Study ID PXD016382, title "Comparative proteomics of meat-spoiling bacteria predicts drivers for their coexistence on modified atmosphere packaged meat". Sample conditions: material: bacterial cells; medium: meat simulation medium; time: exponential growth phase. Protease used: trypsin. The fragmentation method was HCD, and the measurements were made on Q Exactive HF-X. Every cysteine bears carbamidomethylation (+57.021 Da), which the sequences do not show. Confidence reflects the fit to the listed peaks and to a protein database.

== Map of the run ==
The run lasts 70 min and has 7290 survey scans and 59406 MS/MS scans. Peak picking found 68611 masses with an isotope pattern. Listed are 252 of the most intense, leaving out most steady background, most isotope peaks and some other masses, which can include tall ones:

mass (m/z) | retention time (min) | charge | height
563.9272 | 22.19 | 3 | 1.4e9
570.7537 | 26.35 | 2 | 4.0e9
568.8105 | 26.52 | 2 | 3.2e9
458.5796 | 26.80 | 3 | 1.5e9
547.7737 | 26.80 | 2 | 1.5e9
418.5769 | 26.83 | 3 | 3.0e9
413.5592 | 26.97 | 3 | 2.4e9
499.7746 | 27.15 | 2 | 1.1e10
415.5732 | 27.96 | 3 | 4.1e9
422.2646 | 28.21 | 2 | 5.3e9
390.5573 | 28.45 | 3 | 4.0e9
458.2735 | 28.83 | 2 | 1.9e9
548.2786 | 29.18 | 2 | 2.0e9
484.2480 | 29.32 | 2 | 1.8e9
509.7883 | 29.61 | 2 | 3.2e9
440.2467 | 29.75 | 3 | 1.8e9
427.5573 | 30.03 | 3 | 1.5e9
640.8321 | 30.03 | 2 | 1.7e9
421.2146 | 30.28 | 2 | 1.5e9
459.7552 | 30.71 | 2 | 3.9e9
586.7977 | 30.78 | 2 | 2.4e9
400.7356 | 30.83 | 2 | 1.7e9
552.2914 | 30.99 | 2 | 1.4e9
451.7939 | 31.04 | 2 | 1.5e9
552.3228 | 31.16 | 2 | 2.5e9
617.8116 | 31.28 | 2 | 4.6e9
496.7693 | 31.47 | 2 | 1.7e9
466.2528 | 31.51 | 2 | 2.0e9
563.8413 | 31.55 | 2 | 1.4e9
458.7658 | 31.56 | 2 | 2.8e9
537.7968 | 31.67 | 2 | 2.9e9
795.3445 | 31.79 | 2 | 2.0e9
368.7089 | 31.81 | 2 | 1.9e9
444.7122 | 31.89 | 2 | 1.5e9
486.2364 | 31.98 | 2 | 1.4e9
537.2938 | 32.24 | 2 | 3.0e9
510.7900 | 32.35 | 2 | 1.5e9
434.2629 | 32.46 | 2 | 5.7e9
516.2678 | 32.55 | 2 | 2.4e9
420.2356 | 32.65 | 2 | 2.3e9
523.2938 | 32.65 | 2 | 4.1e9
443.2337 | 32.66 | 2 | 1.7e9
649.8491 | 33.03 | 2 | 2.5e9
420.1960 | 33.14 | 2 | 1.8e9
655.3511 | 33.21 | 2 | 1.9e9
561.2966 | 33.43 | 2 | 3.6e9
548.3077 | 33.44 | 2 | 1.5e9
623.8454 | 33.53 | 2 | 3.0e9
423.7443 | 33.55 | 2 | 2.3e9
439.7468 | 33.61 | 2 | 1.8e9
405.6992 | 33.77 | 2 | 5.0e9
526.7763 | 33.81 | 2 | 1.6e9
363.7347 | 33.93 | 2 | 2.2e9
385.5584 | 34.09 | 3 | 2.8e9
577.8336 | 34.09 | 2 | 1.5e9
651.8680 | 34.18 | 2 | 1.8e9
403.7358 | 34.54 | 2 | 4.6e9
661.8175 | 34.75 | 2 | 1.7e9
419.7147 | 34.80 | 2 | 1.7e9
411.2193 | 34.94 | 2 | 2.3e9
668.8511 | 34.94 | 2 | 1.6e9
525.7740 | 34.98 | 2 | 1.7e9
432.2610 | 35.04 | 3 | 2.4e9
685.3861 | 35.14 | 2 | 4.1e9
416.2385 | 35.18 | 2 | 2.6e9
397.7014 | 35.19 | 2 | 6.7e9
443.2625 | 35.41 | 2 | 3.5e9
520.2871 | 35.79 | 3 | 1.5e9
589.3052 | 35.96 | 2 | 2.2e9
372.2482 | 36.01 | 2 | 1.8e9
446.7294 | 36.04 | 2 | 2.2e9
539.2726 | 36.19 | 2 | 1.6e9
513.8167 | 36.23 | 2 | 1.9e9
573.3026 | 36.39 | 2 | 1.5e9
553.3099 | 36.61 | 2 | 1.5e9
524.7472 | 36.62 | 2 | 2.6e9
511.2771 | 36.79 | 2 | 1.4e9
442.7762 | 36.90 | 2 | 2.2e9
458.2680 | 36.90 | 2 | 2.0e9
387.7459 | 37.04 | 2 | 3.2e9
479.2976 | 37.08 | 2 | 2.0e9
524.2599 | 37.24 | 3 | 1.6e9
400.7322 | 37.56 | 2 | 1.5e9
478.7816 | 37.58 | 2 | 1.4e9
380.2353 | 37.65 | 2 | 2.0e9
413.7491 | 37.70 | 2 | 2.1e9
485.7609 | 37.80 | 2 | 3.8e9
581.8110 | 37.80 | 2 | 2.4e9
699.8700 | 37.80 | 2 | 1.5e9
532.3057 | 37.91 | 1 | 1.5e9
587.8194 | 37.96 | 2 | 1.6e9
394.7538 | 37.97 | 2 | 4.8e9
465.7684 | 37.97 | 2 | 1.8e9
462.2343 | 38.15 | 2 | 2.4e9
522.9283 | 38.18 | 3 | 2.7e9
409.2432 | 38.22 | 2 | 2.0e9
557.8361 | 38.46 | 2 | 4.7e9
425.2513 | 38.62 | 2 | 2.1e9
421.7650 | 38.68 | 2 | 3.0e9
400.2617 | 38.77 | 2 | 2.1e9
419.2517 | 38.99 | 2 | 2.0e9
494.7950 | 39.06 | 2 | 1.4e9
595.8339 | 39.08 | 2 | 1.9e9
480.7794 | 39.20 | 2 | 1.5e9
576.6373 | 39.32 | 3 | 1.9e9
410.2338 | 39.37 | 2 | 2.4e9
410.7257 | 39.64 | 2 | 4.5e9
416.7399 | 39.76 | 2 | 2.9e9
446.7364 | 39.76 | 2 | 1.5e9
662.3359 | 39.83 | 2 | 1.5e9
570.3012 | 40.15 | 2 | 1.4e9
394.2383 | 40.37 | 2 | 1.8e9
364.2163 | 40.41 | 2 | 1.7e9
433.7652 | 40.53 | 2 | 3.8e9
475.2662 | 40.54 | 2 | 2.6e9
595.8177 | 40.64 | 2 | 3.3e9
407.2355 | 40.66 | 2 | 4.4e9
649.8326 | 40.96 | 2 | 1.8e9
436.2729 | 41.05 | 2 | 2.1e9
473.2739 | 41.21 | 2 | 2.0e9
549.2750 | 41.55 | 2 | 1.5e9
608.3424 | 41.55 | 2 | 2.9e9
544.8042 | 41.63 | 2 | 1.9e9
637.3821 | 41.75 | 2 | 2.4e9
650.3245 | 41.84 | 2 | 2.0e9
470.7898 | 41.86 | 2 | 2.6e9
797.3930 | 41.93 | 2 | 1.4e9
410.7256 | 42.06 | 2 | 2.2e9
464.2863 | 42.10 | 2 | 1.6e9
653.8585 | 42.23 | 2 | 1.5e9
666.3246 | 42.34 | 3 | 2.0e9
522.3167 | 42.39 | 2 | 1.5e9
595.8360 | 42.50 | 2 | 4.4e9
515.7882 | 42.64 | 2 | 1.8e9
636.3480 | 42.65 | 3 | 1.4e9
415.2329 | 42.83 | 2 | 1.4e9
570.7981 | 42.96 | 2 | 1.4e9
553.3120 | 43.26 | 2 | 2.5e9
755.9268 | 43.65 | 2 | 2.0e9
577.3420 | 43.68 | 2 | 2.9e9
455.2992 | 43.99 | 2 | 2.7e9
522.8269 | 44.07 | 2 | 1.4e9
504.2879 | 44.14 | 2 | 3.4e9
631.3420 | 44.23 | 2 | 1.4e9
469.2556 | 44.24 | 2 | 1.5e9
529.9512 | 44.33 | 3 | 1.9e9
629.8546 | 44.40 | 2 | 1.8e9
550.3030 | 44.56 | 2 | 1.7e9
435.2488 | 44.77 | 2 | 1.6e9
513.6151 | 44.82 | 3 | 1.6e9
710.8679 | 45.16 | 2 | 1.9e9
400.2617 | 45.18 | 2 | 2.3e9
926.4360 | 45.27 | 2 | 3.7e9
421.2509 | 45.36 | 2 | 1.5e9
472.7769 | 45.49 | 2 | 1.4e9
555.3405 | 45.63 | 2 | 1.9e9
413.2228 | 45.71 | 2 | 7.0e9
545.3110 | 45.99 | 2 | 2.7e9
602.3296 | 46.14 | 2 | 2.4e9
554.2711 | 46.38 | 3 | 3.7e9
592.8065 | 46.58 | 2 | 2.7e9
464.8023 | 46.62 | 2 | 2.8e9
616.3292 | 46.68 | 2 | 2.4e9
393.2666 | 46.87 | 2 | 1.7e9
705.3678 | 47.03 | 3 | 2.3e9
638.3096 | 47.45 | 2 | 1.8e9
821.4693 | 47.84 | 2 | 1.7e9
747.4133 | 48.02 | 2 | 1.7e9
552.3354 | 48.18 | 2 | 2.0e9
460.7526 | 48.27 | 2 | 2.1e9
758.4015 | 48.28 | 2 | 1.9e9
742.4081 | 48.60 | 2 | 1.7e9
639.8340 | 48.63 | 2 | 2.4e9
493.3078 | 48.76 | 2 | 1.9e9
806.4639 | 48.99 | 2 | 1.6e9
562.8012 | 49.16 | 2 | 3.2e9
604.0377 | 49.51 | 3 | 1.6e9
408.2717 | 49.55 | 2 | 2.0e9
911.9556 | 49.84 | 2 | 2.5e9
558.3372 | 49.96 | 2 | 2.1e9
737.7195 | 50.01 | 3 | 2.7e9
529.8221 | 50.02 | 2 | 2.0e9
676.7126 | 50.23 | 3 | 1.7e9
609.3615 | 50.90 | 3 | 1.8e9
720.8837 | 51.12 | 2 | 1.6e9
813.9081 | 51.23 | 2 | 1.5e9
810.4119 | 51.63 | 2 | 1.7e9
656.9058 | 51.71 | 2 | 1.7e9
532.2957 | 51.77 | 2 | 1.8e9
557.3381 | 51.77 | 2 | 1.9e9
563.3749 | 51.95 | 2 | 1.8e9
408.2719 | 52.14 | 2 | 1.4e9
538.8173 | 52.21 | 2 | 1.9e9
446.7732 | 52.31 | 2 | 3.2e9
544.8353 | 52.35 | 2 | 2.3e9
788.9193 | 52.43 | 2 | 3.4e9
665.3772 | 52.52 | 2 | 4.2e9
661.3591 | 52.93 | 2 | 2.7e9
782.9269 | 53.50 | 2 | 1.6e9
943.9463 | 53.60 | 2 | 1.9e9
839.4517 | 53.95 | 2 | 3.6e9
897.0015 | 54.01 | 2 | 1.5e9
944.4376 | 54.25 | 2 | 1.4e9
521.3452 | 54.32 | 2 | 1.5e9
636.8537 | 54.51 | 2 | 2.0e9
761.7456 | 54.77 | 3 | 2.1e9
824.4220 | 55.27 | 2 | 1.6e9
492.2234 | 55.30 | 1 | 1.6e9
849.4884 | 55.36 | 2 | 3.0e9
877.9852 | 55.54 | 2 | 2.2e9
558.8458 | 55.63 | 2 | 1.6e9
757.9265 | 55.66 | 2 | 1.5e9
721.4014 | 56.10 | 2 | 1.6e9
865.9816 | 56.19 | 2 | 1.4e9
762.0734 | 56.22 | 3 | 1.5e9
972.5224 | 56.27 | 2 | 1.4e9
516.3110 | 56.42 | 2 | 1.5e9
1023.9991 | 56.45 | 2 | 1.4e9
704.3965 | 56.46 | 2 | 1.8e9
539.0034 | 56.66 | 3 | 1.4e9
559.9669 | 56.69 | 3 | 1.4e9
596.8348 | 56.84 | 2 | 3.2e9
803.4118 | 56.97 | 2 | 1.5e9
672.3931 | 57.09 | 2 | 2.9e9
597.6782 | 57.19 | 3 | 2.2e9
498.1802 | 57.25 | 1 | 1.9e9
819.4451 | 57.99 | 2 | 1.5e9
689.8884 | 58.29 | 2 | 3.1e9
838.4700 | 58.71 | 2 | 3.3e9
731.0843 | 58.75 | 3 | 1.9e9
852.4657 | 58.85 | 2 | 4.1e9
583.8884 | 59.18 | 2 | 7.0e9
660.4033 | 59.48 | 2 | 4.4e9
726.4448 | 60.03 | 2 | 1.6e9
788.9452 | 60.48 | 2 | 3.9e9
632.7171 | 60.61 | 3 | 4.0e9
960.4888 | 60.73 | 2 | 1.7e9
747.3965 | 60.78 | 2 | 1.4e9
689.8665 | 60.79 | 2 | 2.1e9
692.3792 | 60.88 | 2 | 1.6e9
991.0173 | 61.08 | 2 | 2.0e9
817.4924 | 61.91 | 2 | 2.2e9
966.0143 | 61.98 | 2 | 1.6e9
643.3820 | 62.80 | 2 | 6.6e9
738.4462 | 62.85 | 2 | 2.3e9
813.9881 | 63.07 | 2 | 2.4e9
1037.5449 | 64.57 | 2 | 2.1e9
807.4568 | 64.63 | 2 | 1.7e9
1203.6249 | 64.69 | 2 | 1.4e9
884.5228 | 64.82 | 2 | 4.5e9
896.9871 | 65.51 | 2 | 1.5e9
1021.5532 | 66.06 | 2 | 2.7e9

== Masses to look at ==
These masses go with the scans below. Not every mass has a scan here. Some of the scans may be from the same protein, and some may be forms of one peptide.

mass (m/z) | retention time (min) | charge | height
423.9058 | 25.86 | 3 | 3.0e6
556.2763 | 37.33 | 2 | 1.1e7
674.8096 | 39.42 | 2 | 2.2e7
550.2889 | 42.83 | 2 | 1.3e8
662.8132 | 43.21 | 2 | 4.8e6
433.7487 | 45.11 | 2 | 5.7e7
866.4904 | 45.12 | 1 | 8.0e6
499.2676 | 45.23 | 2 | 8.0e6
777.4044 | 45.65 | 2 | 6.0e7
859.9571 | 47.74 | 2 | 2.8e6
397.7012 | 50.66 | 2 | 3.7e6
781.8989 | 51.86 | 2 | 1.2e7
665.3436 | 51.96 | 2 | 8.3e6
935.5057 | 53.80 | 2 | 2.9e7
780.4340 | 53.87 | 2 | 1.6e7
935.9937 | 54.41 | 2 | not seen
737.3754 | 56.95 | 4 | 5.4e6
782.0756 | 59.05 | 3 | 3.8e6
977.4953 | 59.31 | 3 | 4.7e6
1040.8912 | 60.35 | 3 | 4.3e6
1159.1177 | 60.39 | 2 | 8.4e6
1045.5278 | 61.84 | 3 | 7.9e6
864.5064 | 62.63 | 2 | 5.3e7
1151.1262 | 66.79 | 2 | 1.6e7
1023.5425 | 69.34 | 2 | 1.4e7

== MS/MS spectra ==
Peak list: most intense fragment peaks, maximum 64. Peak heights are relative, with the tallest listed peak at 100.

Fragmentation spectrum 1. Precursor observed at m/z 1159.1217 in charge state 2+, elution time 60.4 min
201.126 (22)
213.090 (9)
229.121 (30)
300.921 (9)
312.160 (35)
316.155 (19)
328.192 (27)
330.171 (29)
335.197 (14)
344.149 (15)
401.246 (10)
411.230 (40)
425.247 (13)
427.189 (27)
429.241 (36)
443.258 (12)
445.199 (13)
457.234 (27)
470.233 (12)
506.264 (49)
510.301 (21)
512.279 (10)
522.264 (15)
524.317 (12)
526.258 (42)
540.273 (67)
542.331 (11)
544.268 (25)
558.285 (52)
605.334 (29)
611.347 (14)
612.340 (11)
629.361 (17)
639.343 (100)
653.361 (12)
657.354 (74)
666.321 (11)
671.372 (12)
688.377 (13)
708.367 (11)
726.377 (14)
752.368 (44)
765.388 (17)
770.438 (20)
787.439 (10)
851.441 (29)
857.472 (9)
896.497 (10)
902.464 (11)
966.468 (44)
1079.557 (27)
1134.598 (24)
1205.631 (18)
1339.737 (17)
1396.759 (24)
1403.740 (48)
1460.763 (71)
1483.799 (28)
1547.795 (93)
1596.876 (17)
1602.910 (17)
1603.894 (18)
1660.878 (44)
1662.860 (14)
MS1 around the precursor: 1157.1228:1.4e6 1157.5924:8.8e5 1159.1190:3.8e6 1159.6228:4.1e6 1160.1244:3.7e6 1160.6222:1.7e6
Potential peptides:
* LDVETVISGPNLLDVM[Oxidation]VGNSTK 0.99
Annotation: y3 +STK 335.197, y5 +GN 506.264, y6 +V 605.334, y7 +M[Oxidation] 752.368, y8 +V 851.441, y9 +D 966.468, y10 +L 1079.557, y13 +PNL 1403.740, y14 +G 1460.763, y15 +S 1547.795, y16 +I 1660.878, b2 +LD 229.121, b3 +V 328.192, b4 +E 457.234, b5 +T 558.285, b6 +V 657.354, b7 +I 770.438, b8 +S 857.472, y8-64 787.439, y9-64 902.464, y13-64 1339.737, y14-64 1396.759, y15-64 1483.799, y15-18^2+ 765.388, y16-64 1596.876, b5-18 540.273, b6-18 639.343, a2 201.126, a6 629.361, internal-VET-18 312.160, internal-VET 330.171, internal-DVE 344.149, internal-TVIS 401.246, internal-ETVI 443.258, internal-DVET 445.199
Probable co-eluting peptide: SIDIIDNGNGIAPEDVTLAFSR/2 at m/z 1159.11, with b3 316.155, b4 429.241, y10 1134.598, y11 1205.631

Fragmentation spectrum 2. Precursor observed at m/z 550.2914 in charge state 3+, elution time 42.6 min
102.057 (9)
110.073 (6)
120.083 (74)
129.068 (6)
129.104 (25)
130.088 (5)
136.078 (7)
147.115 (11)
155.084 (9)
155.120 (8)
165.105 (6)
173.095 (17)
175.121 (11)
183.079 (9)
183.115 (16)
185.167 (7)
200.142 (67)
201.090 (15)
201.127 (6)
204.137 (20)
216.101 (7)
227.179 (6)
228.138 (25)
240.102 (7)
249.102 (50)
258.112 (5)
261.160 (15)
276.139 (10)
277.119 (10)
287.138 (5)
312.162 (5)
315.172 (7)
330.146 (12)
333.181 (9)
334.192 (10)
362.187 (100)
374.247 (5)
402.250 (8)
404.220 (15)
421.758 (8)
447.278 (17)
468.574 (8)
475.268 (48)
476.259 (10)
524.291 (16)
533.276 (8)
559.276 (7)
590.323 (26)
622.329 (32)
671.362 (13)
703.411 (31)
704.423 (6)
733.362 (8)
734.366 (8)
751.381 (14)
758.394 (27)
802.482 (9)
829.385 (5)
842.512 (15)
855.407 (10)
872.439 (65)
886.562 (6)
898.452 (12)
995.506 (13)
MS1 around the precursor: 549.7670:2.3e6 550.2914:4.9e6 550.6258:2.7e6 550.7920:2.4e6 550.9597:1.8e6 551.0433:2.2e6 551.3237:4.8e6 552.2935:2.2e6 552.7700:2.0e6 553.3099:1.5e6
Potential peptides:
* SKDDINSSVIDTLNK 0.90
Annotation: y1 +K 147.115, y2 +N 261.160, y3 +L 374.247, y5 +DT 590.323, y6 +I 703.411, y7 +V 802.482, b5 559.276, y1-18 129.104, y1-17 130.088, b8-18 829.385
Probable co-eluting peptide: NLNSFSYVR/2 at m/z 550.29, with y1 175.121, b2 228.138, y4 524.291, y5 671.362, y6 758.394, y7 872.439

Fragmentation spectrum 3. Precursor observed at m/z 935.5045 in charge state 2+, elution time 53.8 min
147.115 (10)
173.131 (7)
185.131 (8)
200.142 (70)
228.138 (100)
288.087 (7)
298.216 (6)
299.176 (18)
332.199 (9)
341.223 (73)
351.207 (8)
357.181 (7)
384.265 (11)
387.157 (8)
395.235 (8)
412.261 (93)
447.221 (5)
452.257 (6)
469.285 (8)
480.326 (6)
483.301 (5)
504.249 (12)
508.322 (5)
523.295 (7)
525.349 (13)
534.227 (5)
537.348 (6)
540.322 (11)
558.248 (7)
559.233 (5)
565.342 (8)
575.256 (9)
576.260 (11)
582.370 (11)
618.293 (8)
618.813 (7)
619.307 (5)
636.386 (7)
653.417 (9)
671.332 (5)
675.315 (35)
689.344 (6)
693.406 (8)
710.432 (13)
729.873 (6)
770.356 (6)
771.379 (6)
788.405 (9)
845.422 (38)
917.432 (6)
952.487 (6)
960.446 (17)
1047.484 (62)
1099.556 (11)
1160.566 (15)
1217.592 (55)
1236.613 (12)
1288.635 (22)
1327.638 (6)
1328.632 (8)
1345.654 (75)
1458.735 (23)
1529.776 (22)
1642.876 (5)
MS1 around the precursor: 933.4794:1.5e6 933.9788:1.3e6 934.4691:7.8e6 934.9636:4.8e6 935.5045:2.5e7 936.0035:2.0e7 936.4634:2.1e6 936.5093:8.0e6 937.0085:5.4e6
Potential peptides:
* NIIALGAGISDGLGNGDNAK 0.99
Annotation: y1 +K 147.115, y3 +NA 332.199, y4 +D 447.221, y5 +G 504.249, y6 +N 618.293, y7 +G 675.315, y8 +L 788.405, y9 +G 845.422, y10 +D 960.446, y11 +S 1047.484, y12 +I 1160.566, y13 +G 1217.592, y14 +A 1288.635, y15 +G 1345.654, y16 +L 1458.735, y16^2+ 729.873, y17 +A 1529.776, y18 +I 1642.876, b2 +NI 228.138, b3 +I 341.223, b4 +A 412.261, b5 +L 525.349, b6 +G 582.370, b8 +AG 710.432, y8-17 771.379, y15-18 1327.638, y15-17 1328.632, b4-17 395.235, b5-17 508.322, b6-17 565.342, b7-17 636.386, b8-17 693.406, a2 200.142, a4 384.265, internal-IA 185.131, internal-IIA 298.216, internal-LGAG 299.176

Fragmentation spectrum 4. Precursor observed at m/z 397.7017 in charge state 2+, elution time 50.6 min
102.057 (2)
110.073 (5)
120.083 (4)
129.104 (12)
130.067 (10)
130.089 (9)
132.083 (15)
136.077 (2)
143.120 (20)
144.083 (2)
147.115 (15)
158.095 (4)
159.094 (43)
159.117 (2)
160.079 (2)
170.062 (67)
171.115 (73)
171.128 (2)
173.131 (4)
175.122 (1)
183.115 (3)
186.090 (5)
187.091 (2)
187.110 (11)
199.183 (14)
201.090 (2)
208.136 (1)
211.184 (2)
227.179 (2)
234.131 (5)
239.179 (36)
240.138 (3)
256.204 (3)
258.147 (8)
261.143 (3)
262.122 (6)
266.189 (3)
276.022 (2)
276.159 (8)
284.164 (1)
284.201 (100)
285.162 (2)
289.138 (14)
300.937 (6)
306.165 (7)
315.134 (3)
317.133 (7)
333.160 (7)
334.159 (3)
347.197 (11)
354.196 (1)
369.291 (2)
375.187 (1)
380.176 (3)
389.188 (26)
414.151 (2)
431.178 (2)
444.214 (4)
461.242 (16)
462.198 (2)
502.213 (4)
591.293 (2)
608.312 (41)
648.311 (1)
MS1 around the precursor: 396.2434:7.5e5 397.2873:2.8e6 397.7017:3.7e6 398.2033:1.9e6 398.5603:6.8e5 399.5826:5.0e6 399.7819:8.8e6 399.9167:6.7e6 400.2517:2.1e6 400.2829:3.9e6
Potential peptides: unidentified

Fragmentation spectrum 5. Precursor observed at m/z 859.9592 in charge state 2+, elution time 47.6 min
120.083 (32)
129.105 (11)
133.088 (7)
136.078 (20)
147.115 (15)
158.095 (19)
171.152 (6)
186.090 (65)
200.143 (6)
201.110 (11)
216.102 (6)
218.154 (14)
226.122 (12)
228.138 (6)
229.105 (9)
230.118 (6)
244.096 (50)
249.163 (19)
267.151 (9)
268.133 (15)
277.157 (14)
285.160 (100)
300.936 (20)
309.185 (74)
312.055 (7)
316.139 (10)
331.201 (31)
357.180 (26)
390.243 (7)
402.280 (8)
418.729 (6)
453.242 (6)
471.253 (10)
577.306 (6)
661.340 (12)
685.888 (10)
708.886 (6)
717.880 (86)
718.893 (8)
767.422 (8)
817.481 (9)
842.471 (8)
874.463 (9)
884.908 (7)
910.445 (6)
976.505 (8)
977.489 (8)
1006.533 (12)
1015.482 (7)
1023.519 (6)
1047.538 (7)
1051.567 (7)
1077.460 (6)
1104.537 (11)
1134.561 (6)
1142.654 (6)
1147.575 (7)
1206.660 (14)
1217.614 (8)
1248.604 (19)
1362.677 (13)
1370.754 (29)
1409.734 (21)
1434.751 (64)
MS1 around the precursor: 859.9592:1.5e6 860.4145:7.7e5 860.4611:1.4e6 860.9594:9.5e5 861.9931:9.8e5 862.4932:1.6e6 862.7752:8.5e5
Potential peptides:
* NAVPMSIM[Oxidation]EQTVAIAK 0.90
Annotation: y1 +K 147.115, y2 +A 218.154, y4 +AI 402.280, y9 1006.533, y11 +SI 1206.660, y13 +PM 1434.751, y13^2+ 717.880, y14^2+ +V 767.422, b2 +NA 186.090, b3 +V 285.160, y1-18 129.105, y2-18 200.143, y8-17 842.471, y11-64 1142.654, y13-64 1370.754, b3-18 267.151, b3-17 268.133, a2 158.095, internal-PMS 316.139

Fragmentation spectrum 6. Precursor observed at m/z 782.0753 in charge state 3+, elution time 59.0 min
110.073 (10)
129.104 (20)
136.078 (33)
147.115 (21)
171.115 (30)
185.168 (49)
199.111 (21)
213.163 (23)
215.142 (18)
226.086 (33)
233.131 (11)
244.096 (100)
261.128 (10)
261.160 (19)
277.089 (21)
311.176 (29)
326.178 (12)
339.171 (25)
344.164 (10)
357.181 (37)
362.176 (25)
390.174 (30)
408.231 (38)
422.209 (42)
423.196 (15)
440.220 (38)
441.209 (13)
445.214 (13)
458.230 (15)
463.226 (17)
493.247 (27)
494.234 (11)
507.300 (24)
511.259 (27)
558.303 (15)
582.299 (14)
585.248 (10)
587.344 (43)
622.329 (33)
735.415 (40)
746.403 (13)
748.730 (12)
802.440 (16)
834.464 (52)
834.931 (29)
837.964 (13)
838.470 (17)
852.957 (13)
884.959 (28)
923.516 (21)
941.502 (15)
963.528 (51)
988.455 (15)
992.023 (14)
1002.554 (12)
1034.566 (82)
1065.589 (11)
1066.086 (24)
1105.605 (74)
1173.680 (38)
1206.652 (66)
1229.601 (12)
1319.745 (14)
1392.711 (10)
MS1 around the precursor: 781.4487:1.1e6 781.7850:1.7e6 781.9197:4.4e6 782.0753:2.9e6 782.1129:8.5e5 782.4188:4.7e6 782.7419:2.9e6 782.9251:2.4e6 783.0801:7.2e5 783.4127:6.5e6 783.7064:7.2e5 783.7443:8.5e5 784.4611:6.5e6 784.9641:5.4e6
Potential peptides:
* TPYTITPDILGALHEDEAM[Oxidation]LK 0.90
Annotation: y1 +K 147.115, y8 988.455, y11 +GAL 1229.601, y16^2+ 884.959, y17^2+ +I 941.502, y18^2+ +T 992.023, b2 +TP 199.111, b3 +Y 362.176, b4 +T 463.226, y1-18 129.104, y16-64^2+ 852.957, b3-18 344.164, b4-18 445.214, b5-18 558.303, a2 171.115, imm H 110.073, imm Y 136.078
Probable co-eluting peptide: ENLTAAEVIDVFNK/2 at m/z 781.92, with b2 244.096, y2 261.160, b3 357.181, y3 408.231, b4 458.230, y4 507.300, y5 622.329, y6 735.415, y8 963.528, y9 1034.566, y10 1105.605, y11 1206.652, y12 1319.745

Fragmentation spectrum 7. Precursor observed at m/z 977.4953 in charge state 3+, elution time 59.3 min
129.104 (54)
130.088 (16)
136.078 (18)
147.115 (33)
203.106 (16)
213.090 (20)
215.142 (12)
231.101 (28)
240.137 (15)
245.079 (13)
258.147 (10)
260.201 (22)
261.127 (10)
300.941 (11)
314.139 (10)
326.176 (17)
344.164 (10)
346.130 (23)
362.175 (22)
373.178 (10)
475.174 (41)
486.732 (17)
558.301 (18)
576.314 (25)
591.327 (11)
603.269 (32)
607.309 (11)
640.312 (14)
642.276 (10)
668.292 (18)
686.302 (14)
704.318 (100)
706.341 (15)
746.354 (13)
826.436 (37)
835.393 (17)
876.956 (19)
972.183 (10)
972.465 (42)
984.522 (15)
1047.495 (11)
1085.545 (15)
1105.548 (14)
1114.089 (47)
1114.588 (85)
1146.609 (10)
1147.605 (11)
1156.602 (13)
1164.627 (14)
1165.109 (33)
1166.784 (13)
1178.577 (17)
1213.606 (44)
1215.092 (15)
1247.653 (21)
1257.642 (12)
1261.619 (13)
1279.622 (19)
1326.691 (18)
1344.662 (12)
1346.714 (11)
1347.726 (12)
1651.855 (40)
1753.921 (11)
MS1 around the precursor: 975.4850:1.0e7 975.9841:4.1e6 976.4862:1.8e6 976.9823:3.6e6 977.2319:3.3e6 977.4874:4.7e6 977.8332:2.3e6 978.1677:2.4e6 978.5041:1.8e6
Potential peptides:
* TEDEKTPYTITPDILGALHEDEAMLK 0.99
Annotation: y1 +K 147.115, y2 +L 260.201, y5 +EAM 591.327, y7 +ED 835.393, y8 +H 972.465, y8^2+ 486.732, y9 +L 1085.545, y11 +GA 1213.606, y11^2+ 607.309, y12 +L 1326.691, y15 +PDI 1651.855, y15^2+ 826.436, y16^2+ +T 876.956, y20^2+ 1114.089, b2 +TE 231.101, b3 +D 346.130, b4 +E 475.174, b5 +K 603.269, b6 +T 704.318, b10 1178.577, b11 +T 1279.622, b11^2+ 640.312, b13^2+ +PD 746.354, y1-18 129.104, y1-17 130.088, b2-18 213.090, b6-18 686.302, b11-18 1261.619, a2 203.106, internal-TI 215.142, internal-EK-18 240.137, internal-ED 245.079, internal-EK 258.147, internal-PY 261.127, internal-TPD 314.139, internal-PDI 326.176, internal-TPY-18 344.164, internal-TPY 362.175, internal-DEK 373.178, internal-PYTIT 576.314, imm Y 136.078, y20^2+ iso1 1114.588

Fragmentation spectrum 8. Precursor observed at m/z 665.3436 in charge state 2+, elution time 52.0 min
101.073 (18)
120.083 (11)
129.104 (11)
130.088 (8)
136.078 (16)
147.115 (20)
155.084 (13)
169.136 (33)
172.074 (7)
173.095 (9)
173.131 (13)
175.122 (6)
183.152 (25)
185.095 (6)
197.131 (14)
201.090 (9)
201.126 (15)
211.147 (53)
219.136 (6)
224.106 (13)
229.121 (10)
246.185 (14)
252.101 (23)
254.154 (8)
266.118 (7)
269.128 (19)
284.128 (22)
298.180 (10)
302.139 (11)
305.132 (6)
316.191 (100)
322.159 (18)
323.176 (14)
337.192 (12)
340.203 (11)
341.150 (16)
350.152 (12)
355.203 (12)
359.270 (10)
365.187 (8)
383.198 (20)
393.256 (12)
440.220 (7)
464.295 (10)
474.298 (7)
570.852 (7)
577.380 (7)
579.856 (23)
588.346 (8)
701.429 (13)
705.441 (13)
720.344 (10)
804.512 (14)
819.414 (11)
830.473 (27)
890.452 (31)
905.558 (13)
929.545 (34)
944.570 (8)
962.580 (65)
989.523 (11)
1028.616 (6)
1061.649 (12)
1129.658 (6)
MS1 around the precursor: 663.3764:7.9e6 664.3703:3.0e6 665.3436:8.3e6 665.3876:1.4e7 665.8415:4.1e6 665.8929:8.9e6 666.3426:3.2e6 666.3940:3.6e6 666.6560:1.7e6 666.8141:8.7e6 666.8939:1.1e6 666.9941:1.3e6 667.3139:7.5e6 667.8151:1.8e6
Potential peptides:
* DPQVAVDELMGR 0.90
Annotation: y1 +R 175.122, y6 720.344, y7 +V 819.414, y8 +A 890.452, y9 +V 989.523, b3 +DPQ 341.150, b4 +V 440.220, a2 185.095, imm Q 101.073
Probable co-eluting peptide: EATVVELNDLVK/2 at m/z 665.38, with y1 147.115, b2 201.090, y2 246.185, b3 302.139, y3 359.270, y4 474.298, y5 588.346, y6 701.429, y7 830.473, y8 929.545, y9 1028.616, y10 1129.658

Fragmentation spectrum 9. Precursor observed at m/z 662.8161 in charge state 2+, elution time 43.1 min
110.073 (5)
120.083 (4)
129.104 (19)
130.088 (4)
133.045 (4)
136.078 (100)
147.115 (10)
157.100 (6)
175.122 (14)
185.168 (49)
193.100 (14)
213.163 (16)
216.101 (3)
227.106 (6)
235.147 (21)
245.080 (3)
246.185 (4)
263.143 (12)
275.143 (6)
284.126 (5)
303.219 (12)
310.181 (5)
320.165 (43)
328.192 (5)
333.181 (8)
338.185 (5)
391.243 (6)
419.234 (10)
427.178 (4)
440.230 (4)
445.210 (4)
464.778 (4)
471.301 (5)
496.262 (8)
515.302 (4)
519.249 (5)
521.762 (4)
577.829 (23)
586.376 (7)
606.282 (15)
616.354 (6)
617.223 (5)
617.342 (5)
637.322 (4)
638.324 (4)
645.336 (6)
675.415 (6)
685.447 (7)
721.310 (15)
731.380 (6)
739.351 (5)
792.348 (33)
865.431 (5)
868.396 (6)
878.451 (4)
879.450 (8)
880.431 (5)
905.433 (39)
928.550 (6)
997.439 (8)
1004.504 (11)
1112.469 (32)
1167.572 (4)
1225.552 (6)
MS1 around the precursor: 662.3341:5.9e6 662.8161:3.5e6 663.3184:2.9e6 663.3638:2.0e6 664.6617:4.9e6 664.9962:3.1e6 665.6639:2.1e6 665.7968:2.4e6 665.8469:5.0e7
Potential peptides:
* VLDEENEWYK 0.99
Annotation: y1 +K 147.115, y2 +Y 310.181, y3 +W 496.262, y5 +NE 739.351, y6 +E 868.396, y7 +E 997.439, y8 +D 1112.469, y9 +L 1225.552, b2 +VL 213.163, b3 +D 328.192, y1-18 129.104, y1-17 130.088, a2 185.168, imm Y 136.078
Probable co-eluting peptide: GVYVLADSGEGEK/2 at m/z 662.34, with b2 157.100, b3 320.165, y3 333.181, b4 419.234, y5 519.249, y6 606.282, y7 721.310, y8 792.348, y9 905.433, y10 1004.504, y11 1167.572

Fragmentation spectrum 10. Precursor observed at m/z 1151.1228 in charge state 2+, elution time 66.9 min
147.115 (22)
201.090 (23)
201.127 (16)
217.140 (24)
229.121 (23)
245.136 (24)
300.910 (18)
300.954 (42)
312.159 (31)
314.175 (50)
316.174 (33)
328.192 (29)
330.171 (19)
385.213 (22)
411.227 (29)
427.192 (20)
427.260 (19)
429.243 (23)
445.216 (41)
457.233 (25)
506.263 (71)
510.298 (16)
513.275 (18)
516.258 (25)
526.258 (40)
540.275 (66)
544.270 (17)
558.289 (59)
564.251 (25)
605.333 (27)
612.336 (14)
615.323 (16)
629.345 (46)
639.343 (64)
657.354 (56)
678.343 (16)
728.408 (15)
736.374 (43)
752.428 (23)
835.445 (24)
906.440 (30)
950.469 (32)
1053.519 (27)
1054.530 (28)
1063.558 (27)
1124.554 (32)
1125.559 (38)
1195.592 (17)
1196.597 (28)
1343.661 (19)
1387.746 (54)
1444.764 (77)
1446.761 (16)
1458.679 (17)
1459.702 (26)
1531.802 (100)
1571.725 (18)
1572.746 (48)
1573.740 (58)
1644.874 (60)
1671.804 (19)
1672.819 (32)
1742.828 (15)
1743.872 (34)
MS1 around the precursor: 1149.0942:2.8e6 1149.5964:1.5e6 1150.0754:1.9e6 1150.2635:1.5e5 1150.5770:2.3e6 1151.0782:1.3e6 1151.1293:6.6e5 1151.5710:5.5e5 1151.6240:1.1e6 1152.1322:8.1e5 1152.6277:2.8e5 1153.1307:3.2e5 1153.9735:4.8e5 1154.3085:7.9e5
Relative to scan 1, this peptide measures about 16.00 Da lighter. Recurring here: that scan's b2, b3, b4, b5, b6, y5 and y6. Moved by the same mass: scan 1's y7 to 736.374, y8 to 835.445, y9 to 950.469, y10 to 1063.558, y13 to 1387.746.
Potential peptides:
* LDVETVISGPNLLDVMVGNSTK 0.99
Annotation: y1 +K 147.115, y5 506.263, y6 +V 605.333, y7 +M 736.374, y8 +V 835.445, y9 +D 950.469, y10 +L 1063.558, y13 +PNL 1387.746, y14 +G 1444.764, y15 +S 1531.802, y16 +I 1644.874, b2 +LD 229.121, b3 +V 328.192, b4 +E 457.233, b5 +T 558.289, b6 +V 657.354, b5-18 540.275, b6-18 639.343, b7-18 752.428, a2 201.127, a4 429.243, internal-VET-18 312.159, internal-VET 330.171
Probable co-eluting peptide: MLAELAVNDFAAFTQLCDAAK/2 at m/z 1150.08, with b2 245.136, b3 316.174, b4 445.216, y5 564.251, b7 728.408, y8 906.440, y9 1053.519, y10 1124.554, y11 1195.592

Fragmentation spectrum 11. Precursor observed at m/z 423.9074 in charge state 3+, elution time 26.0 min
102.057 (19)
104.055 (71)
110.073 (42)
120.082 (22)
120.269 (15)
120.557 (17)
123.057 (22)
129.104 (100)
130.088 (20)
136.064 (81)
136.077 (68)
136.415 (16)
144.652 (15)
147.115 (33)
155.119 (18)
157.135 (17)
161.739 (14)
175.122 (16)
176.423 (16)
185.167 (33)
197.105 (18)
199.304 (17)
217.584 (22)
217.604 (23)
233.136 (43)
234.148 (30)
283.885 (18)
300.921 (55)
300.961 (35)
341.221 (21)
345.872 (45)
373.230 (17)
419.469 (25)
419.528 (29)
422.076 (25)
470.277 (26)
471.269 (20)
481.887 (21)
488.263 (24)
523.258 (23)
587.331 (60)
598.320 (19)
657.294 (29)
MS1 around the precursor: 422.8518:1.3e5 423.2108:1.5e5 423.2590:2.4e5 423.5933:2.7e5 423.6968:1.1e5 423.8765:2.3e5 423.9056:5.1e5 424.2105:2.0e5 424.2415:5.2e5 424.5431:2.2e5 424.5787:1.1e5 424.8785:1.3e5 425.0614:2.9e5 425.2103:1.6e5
Potential peptides: no confident match

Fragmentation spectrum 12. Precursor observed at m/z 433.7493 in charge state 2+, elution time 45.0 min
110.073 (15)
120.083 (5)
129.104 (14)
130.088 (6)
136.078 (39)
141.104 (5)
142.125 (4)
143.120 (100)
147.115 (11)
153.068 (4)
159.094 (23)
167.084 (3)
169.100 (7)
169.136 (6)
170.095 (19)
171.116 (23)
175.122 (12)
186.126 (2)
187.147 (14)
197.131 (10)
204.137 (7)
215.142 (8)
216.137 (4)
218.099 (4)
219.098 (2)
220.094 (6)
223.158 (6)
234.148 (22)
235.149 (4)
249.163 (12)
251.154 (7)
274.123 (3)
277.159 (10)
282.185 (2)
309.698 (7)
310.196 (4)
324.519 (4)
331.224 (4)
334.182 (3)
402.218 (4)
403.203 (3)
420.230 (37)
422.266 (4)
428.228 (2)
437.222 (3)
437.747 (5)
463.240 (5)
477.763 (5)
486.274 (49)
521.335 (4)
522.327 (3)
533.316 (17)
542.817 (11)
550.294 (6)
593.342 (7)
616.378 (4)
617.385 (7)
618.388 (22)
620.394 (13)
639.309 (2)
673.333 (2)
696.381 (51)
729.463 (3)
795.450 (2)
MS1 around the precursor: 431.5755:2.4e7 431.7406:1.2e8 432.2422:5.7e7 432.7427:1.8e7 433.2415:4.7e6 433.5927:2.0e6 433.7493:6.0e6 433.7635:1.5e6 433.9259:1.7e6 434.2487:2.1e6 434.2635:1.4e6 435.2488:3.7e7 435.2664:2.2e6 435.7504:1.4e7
Potential peptides:
* AVYLWSK 0.99
Annotation: y1 +K 147.115, y2 +S 234.148, y3 +W 420.230, y4 +L 533.316, y5 +Y 696.381, y6 +V 795.450, b2 +AV 171.116, b3 +Y 334.182, y1-18 129.104, y1-17 130.088, y2-18 216.137, y3-18 402.218, y3-17 403.203, a2 143.120, internal-YL-28 249.163, internal-WS 274.123, internal-YL 277.159, internal-YLW 463.240, imm Y 136.078, imm W 159.094

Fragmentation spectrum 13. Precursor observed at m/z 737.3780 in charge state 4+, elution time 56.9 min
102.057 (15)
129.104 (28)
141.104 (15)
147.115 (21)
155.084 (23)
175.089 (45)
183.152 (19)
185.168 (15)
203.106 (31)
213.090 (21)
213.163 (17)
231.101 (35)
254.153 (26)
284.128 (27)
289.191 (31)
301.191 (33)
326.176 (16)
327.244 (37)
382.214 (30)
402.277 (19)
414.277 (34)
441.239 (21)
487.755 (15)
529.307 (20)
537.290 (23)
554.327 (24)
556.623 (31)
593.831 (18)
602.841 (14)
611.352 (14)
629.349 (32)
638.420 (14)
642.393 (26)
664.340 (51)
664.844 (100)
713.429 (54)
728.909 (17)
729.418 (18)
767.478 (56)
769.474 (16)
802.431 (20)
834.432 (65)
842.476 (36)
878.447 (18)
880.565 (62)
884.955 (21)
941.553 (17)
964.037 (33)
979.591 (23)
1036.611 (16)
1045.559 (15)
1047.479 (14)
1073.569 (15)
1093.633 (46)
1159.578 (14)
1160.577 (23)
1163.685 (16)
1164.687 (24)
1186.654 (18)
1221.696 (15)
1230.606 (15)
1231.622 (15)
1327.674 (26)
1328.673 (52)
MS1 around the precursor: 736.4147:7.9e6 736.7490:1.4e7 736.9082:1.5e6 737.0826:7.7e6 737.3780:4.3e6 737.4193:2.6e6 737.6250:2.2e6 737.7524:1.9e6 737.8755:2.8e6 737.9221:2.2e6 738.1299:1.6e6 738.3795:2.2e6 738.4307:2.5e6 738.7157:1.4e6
Against scan 7, this peptide measures about 16.02 Da heavier. Shared peaks include that scan's b2 and y1. Shifted by that mass, divided by the ion's charge: scan 7's y15^2+ to 834.432, y16^2+ to 884.955.
Potential peptides:
* TEDEKTPYTITPDILGALHEDEAM[Oxidation]LK 0.60
* something unlisted 0.40
Annotation: y1 +K 147.115, y15^2+ 834.432, y15^3+ 556.623, y16^2+ +T 884.955, b2 +TE 231.101, y1-18 129.104, y4-64 414.277, y15-64^2+ 802.431, b2-18 213.090, b9-18 1047.479, a2 203.106, imm E 102.057

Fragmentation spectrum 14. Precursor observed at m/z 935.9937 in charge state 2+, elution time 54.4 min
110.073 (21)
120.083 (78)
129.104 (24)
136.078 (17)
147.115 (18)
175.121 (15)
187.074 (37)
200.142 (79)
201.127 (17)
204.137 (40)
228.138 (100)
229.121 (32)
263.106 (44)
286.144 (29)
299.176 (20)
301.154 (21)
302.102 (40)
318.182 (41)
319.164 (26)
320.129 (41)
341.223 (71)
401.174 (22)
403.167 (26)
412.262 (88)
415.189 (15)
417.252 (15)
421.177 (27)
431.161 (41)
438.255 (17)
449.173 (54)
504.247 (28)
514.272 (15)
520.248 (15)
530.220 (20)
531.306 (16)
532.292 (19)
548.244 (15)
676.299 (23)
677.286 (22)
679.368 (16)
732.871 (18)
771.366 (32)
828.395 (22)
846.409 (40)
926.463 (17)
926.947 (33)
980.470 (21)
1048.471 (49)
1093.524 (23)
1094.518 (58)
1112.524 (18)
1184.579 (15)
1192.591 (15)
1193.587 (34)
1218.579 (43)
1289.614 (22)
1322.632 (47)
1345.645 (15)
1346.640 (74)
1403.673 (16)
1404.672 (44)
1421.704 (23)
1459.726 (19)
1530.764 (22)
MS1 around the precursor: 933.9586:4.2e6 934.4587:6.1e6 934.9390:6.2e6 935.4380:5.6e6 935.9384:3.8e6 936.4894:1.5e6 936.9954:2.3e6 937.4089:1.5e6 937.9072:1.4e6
Relative to scan 3, this peptide measures about 0.98 Da heavier. Recurring here: that scan's b2, b3, b4, y1 and y5. Shifted by that mass: that scan's y7 to 676.299, y9 to 846.409, y11 to 1048.471, y13 to 1218.579, y14 to 1289.614.
Potential peptides:
* NIIALGAGISDGLGN[Deamidated]GDNAK 0.95
Annotation: y1 +K 147.115, y5 504.247, y7 +GN[Deamidated] 676.299, y9 +GL 846.409, y11 +SD 1048.471, y13 +GI 1218.579, y14 +A 1289.614, y15 +G 1346.640, y16 +L 1459.726, y17 +A 1530.764, b2 +NI 228.138, b3 +I 341.223, b4 +A 412.262, y1-18 129.104, y2-17 201.127, y9-18 828.395, a2 200.142, internal-DGL 286.144, internal-LGAG 299.176

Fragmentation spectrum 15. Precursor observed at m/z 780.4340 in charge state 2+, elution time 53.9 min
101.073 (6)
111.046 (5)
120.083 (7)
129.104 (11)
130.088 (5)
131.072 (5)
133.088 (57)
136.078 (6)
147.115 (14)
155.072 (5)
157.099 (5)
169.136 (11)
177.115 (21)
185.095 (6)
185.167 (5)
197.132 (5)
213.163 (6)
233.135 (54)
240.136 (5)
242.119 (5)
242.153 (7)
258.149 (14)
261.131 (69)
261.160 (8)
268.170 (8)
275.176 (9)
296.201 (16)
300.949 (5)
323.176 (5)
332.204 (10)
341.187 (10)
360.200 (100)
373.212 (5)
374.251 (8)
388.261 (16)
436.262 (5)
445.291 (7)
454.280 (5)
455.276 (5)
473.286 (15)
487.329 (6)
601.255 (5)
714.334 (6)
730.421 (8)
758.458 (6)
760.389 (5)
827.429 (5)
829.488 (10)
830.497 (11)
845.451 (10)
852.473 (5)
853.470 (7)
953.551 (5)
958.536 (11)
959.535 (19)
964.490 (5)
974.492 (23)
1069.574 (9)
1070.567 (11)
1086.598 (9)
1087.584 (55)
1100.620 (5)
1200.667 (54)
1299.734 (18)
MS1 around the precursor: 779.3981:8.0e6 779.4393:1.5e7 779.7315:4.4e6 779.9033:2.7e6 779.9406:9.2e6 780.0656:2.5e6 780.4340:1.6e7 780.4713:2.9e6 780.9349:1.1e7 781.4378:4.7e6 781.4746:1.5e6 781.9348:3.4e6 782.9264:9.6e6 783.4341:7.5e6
Potential peptides:
* M[Oxidation]LVIIEDNELLNK 0.99
Annotation: y1 +K 147.115, y2 +N 261.160, y4 +LL 487.329, y6 +NE 730.421, y7 +D 845.451, y8 +E 974.492, y9 +I 1087.584, y10 +I 1200.667, y11 +V 1299.734, b2 +M[Oxidation]L 261.131, b3 +V 360.200, b4 +I 473.286, y1-18 129.104, y1-17 130.088, y7-18 827.429, y9-18 1069.574, b2-64 197.132, b3-64 296.201, b4-18 455.276, a2 233.135, a3 332.204, a4 445.291, internal-LV-28 185.167, internal-LV 213.163
Probable co-eluting peptide: VGTTLQEAEQILQK/2 at m/z 779.44, with b2 157.099, b3 258.149, y2 275.176, y3 388.261, y7 829.488, y8 958.536, y9 1086.598

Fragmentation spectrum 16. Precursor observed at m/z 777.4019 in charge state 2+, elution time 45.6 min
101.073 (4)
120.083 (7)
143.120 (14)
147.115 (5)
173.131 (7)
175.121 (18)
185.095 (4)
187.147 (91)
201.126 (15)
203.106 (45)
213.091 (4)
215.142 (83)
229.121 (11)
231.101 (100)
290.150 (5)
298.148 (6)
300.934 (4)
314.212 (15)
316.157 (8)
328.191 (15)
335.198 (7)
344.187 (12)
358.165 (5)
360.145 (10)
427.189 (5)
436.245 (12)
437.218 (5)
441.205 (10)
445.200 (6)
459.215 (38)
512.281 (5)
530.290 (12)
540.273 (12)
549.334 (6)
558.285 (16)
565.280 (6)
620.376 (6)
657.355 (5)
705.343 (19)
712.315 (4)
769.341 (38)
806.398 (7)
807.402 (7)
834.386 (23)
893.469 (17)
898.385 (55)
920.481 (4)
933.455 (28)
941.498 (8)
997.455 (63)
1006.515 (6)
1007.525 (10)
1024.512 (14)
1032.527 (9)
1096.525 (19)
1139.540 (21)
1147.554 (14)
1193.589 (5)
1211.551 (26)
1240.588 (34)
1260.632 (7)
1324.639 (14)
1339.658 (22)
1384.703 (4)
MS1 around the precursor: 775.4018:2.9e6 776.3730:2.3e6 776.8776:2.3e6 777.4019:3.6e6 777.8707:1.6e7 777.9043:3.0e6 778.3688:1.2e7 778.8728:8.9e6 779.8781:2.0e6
Potential peptides:
* TIVTDMDGTALTSTK 0.99
Annotation: y1 +K 147.115, y3 +ST 335.198, y4 +T 436.245, y5 +L 549.334, y6 +A 620.376, y9 +DGT 893.469, y10 +M 1024.512, y11 +D 1139.540, y12 +T 1240.588, y13 +V 1339.658, b2 +TI 215.142, b3 +V 314.212, b5 +TD 530.290, b5-18 512.281, a2 187.147, internal-VTD 316.157
Probable co-eluting peptide: TELDVVEGM[Oxidation]QFDR/2 at m/z 777.87, with y1 175.121, b2 231.101, y2 290.150, b3 344.187, y3 437.218, b4 459.215, b5 558.285, y4 565.280, b6 657.355, y5 712.315, y6 769.341, y7 898.385, y8 997.455, y9 1096.525, y10 1211.551, y11 1324.639

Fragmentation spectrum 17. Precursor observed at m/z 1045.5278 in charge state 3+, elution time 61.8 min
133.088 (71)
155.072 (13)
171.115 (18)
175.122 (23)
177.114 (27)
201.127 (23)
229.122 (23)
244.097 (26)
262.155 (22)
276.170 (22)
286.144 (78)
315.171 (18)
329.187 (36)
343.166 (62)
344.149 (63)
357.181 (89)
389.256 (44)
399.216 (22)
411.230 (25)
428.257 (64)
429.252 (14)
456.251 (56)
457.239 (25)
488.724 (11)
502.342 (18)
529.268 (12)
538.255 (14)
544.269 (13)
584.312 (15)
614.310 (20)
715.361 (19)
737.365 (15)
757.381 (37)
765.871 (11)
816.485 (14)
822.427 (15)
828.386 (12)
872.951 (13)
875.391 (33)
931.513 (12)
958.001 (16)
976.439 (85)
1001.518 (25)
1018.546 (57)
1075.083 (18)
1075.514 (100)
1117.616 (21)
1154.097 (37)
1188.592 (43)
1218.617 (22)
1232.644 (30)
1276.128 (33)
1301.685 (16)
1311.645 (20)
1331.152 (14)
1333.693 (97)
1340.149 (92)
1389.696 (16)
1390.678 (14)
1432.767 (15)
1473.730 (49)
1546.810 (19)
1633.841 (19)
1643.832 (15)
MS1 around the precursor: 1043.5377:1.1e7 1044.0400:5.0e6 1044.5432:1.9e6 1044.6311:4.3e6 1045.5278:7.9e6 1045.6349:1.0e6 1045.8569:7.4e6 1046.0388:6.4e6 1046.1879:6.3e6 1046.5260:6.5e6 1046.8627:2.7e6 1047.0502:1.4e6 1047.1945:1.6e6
Potential peptides:
* LGDAVGADEGTFSGLTGIGDLIVTCTSQHSR 0.99
Annotation: y1 +R 175.122, y2 +S 262.155, y3 +H 399.216, y5 +SQ 614.310, y6 +T 715.361, y7 +C 875.391, y8 +T 976.439, y8^2+ 488.724, y9 +V 1075.514, y9^2+ 538.255, y10 +I 1188.592, y11 +L 1301.685, y13 +GD 1473.730, y13^2+ 737.365, y15 +GI 1643.832, y15^2+ 822.427, y16^2+ +T 872.951, y18^2+ +GL 958.001, y19^2+ +S 1001.518, y22^2+ +GTF 1154.097, y23^2+ +E 1218.617, y24^2+ +D 1276.128, y25^2+ +A 1311.645, y26^2+ +G 1340.149, y27^2+ +V 1389.696, b2 +LG 171.115, b3 +D 286.144, b4 +A 357.181, b5 +V 456.251, b7 +GA 584.312, b9 +DE 828.386, b15 1390.678, y26-18^2+ 1331.152, a4 329.187, a5 428.257, internal-VT 201.127, internal-GDA 244.097, internal-GDAV 343.166
Probable co-eluting peptide: DIDLSNVTDVSDQWILTR/2 at m/z 1045.53, with b2 229.122, y2 276.170, b3 344.149, y3 389.256, b4 457.239, y4 502.342, b5 544.269, b7 757.381, y6 816.485, y7 931.513, y8 1018.546, y9 1117.616, y10 1232.644, y11 1333.693, y12 1432.767, y13 1546.810, y14 1633.841

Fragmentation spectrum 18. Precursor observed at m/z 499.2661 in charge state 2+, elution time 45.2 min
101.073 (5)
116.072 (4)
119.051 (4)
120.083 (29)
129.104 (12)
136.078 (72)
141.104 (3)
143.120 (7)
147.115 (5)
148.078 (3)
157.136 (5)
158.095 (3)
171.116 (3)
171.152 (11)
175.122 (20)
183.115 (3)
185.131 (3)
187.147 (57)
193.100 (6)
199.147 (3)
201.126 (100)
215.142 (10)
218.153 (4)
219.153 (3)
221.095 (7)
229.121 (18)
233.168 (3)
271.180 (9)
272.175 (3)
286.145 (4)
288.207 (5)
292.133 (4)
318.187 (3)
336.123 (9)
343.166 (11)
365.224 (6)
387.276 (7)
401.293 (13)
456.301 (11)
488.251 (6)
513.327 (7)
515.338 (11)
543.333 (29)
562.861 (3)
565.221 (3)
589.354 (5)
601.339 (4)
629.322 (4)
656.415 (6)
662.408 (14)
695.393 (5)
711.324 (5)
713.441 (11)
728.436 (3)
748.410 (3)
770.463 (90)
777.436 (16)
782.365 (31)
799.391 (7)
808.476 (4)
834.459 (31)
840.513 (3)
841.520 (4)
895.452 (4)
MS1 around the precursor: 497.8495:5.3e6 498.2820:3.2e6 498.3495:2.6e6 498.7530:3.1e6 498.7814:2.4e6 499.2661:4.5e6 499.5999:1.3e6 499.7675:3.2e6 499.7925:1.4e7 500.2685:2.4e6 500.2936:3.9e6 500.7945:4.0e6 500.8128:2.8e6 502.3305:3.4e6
Potential peptides:
* YGDFQVLR 0.99
Annotation: y1 +R 175.122, y2 +L 288.207, y3 +V 387.276, y4 +Q 515.338, y5 +F 662.408, y6 +D 777.436, y7 +G 834.459, b2 +YG 221.095, b3 +D 336.123, y1-17 158.095, y2-17 271.180, a2 193.100, imm Q 101.073, imm F 120.083, imm Y 136.078

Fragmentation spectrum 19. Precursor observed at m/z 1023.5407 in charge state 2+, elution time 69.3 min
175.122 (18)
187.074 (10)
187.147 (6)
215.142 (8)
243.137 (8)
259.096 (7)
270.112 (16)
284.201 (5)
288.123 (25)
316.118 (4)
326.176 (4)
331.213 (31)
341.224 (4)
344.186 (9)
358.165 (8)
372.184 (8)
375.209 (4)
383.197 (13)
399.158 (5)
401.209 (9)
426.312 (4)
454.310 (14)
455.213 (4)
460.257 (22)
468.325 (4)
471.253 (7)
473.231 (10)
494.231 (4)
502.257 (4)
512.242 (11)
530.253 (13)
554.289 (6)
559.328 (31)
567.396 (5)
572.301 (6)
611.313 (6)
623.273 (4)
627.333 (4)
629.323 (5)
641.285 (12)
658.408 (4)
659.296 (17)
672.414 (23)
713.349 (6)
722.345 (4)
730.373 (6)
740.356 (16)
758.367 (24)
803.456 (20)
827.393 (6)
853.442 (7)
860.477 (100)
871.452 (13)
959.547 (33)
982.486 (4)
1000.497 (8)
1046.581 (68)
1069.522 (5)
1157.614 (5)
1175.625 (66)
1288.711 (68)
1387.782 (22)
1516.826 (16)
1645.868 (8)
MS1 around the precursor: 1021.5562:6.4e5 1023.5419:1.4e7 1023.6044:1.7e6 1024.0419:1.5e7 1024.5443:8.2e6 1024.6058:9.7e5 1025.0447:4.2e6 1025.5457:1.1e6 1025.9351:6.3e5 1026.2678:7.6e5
Potential peptides:
* GETLEEVLESVGMIVEGVR 0.99
Annotation: y1 +R 175.122, y3 +GV 331.213, y4 +E 460.257, y5 +V 559.328, y6 +I 672.414, y7 +M 803.456, y8 +G 860.477, y9 +V 959.547, y10 +S 1046.581, y11 +E 1175.625, y12 +L 1288.711, y13 +V 1387.782, y14 +E 1516.826, y15 +E 1645.868, b2 +GE 187.074, b3 +T 288.123, b4 +L 401.209, b5 +E 530.253, b6 +E 659.296, b7 +V 758.367, b8 +L 871.452, b9 +E 1000.497, y11-18 1157.614, b3-18 270.112, b4-18 383.197, b5-18 512.242, b6-18 641.285, b7-18 740.356, b8-18 853.442, b9-18 982.486, b10-18 1069.522, a5 502.257, a7 730.373, internal-TL-28 187.147, internal-TL 215.142, internal-LE 243.137, internal-EE 259.096, internal-ETL-18 326.176, internal-ETL 344.186, internal-EEV 358.165, internal-LEE 372.184, internal-LEEV 471.253, internal-ETLE 473.231

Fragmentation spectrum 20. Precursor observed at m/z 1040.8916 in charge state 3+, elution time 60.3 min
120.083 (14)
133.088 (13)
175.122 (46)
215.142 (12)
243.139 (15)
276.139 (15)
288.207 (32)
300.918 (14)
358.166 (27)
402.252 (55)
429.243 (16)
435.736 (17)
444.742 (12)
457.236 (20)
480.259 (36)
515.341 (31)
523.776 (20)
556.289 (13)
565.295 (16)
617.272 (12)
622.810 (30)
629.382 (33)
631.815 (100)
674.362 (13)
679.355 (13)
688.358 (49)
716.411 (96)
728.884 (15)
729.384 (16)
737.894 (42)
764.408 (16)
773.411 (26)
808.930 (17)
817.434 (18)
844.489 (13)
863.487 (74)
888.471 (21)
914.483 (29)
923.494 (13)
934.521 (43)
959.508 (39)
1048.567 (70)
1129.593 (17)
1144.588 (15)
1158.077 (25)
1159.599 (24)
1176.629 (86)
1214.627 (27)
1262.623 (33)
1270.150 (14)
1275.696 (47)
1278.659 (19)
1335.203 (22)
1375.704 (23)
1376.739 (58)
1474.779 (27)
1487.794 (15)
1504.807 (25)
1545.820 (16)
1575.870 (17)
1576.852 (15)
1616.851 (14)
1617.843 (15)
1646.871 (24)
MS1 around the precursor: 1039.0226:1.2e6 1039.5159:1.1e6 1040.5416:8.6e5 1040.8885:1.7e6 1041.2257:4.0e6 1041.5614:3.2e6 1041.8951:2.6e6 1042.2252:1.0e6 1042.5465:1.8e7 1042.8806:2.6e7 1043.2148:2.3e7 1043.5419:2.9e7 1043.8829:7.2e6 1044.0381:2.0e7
Potential peptides:
* RM[Oxidation]PTTLTAASTDIVAAQTVQNAFSNLNLR 0.99
Annotation: y1 +R 175.122, y2 +L 288.207, y3 +N 402.252, y4 +L 515.341, y5 +N 629.382, y6 +S 716.411, y7 +F 863.487, y8 +A 934.521, y9 +N 1048.567, y10 +Q 1176.629, y11 +V 1275.696, y12 +T 1376.739, y13 +Q 1504.807, y15 +AA 1646.871, b7 817.434, b8 +A 888.471, b8^2+ 444.742, b9 +A 959.508, b9^2+ 480.259, b10^2+ +S 523.776, b12 +TD 1262.623, b12^2+ 631.815, b13 +I 1375.704, b13^2+ 688.358, b14 +V 1474.779, b14^2+ 737.894, b15 +A 1545.820, b15^2+ 773.411, b16 +A 1616.851, b16^2+ 808.930, b18^2+ +QT 923.494, b22^2+ 1129.593, y10-17 1159.599, y13-17 1487.794, b8-18^2+ 435.736, b11-18^2+ 565.295, b12-18^2+ 622.810, b13-18^2+ 679.355, b14-18^2+ 728.884, b14-17^2+ 729.384, b15-18^2+ 764.408, b18-18^2+ 914.483, internal-TL 215.142, internal-TDIV 429.243, imm F 120.083, b16 iso1 1617.843

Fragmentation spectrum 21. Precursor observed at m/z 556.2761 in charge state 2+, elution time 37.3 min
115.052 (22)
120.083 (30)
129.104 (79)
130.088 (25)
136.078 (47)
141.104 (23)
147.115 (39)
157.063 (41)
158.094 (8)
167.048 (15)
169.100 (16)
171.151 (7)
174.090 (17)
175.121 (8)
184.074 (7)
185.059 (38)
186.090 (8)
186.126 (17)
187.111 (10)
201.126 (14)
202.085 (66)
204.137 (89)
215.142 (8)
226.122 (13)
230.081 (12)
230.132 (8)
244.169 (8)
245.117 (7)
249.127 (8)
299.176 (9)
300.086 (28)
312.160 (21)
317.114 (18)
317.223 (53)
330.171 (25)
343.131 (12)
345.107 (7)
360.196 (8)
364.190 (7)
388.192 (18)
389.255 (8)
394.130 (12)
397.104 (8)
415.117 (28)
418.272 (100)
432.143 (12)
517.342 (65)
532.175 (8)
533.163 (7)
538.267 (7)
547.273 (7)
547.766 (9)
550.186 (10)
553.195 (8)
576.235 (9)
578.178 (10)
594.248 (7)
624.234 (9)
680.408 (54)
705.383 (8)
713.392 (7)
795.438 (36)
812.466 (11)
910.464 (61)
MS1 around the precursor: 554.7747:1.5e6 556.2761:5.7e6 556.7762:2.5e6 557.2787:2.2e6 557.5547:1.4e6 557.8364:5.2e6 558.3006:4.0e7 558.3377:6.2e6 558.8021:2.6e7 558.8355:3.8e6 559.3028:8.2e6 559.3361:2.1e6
Potential peptides:
* SNDDYVTLGK 0.99
Annotation: y1 +K 147.115, y2 +G 204.137, y3 +L 317.223, y4 +T 418.272, y5 +V 517.342, y6 +Y 680.408, y7 +D 795.438, y8 +D 910.464, b2 +SN 202.085, b3 +D 317.114, b4 +D 432.143, y1-18 129.104, y1-17 130.088, y2-18 186.126, y2-17 187.111, b2-18 184.074, b2-17 185.059, b3-17 300.086, b4-17 415.117, b5-17 578.178, a2 174.090, prec-18^2+ 547.273, prec-17^2+ 547.766, internal-VT 201.126, internal-TL 215.142, internal-ND 230.081, internal-NDD 345.107, internal-YVT 364.190, internal-DDY 394.130, imm Y 136.078

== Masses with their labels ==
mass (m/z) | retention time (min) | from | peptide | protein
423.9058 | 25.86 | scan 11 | unknown | -
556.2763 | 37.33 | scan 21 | SNDDYVTLGK | N-acetylmuramoyl-L-alanine amidase (A0A291KEC5)
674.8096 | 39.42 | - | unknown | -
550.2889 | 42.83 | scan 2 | SKDDINSSVIDTLNK | N-acetylmuramoyl-L-alanine amidase (A0A291KEC5)
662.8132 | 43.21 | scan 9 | VLDEENEWYK | N-acetylmuramoyl-L-alanine amidase (A0A291KEC5)
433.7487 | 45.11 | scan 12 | AVYLWSK | gpsA
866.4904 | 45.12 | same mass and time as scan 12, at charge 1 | AVYLWSK | gpsA
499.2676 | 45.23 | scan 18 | YGDFQVLR | N-acetylmuramoyl-L-alanine amidase (A0A291KEC5)
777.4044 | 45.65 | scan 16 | TIVTDMDGTALTSTK | Cof-type HAD-IIB family hydrolase (A0A1D2LPH8)
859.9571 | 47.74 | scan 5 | NAVPMSIM[Oxidation]EQTVAIAK | Cof-type HAD-IIB family hydrolase (A0A1D2LPH8)
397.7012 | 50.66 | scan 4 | unknown | -
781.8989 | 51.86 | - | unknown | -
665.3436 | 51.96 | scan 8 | DPQVAVDELMGR | gpsA
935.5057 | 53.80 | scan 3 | NIIALGAGISDGLGNGDNAK | gpsA
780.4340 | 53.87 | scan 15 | M[Oxidation]LVIIEDNELLNK | Cof-type HAD-IIB family hydrolase (A0A1D2LPH8)
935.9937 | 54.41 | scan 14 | NIIALGAGISDGLGN[Deamidated]GDNAK | gpsA
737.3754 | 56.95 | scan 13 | TEDEKTPYTITPDILGALHEDEAM[Oxidation]LK (uncertain) | Cof-type HAD-IIB family hydrolase (A0A1D2LPH8), if the peptide is right
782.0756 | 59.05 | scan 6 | TPYTITPDILGALHEDEAM[Oxidation]LK | Cof-type HAD-IIB family hydrolase (A0A1D2LPH8)
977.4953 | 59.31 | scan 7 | TEDEKTPYTITPDILGALHEDEAMLK | Cof-type HAD-IIB family hydrolase (A0A1D2LPH8)
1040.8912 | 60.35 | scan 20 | RM[Oxidation]PTTLTAASTDIVAAQTVQNAFSNLNLR | gpsA
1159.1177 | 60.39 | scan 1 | LDVETVISGPNLLDVM[Oxidation]VGNSTK | Cof-type HAD-IIB family hydrolase (A0A1D2LPH8)
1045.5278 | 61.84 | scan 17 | LGDAVGADEGTFSGLTGIGDLIVTCTSQHSR | gpsA
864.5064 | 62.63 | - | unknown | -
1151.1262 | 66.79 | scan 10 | LDVETVISGPNLLDVMVGNSTK | Cof-type HAD-IIB family hydrolase (A0A1D2LPH8)
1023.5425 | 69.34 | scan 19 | GETLEEVLESVGMIVEGVR | gpsA

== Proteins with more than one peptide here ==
- Scans 1, 5, 6, 7, 10, 15 and 16: 6 peptides of Cof-type HAD-IIB family hydrolase (BTBSAS_90003, A0A1D2LPH8). These scans cover residues 8-22, 86-101, 136-174 and 182-203 of its 277 residues. Scan 13 may belong here too.
- Scans 2, 9, 18 and 21: 4 peptides of N-acetylmuramoyl-L-alanine amidase (CNY62_01995, A0A291KEC5). These scans cover residues 70-79, 119-133, 304-313 and 376-383 of its 429 residues.
- Scans 3, 8, 12, 14, 17, 19 and 20: 6 peptides of Glycerol-3-phosphate dehydrogenase [NAD(P)+] (gpsA, A0A291C1L3). These scans cover residues 149-177, 195-214, 228-258, 269-287, 291-297 and 318-329 of its 335 residues.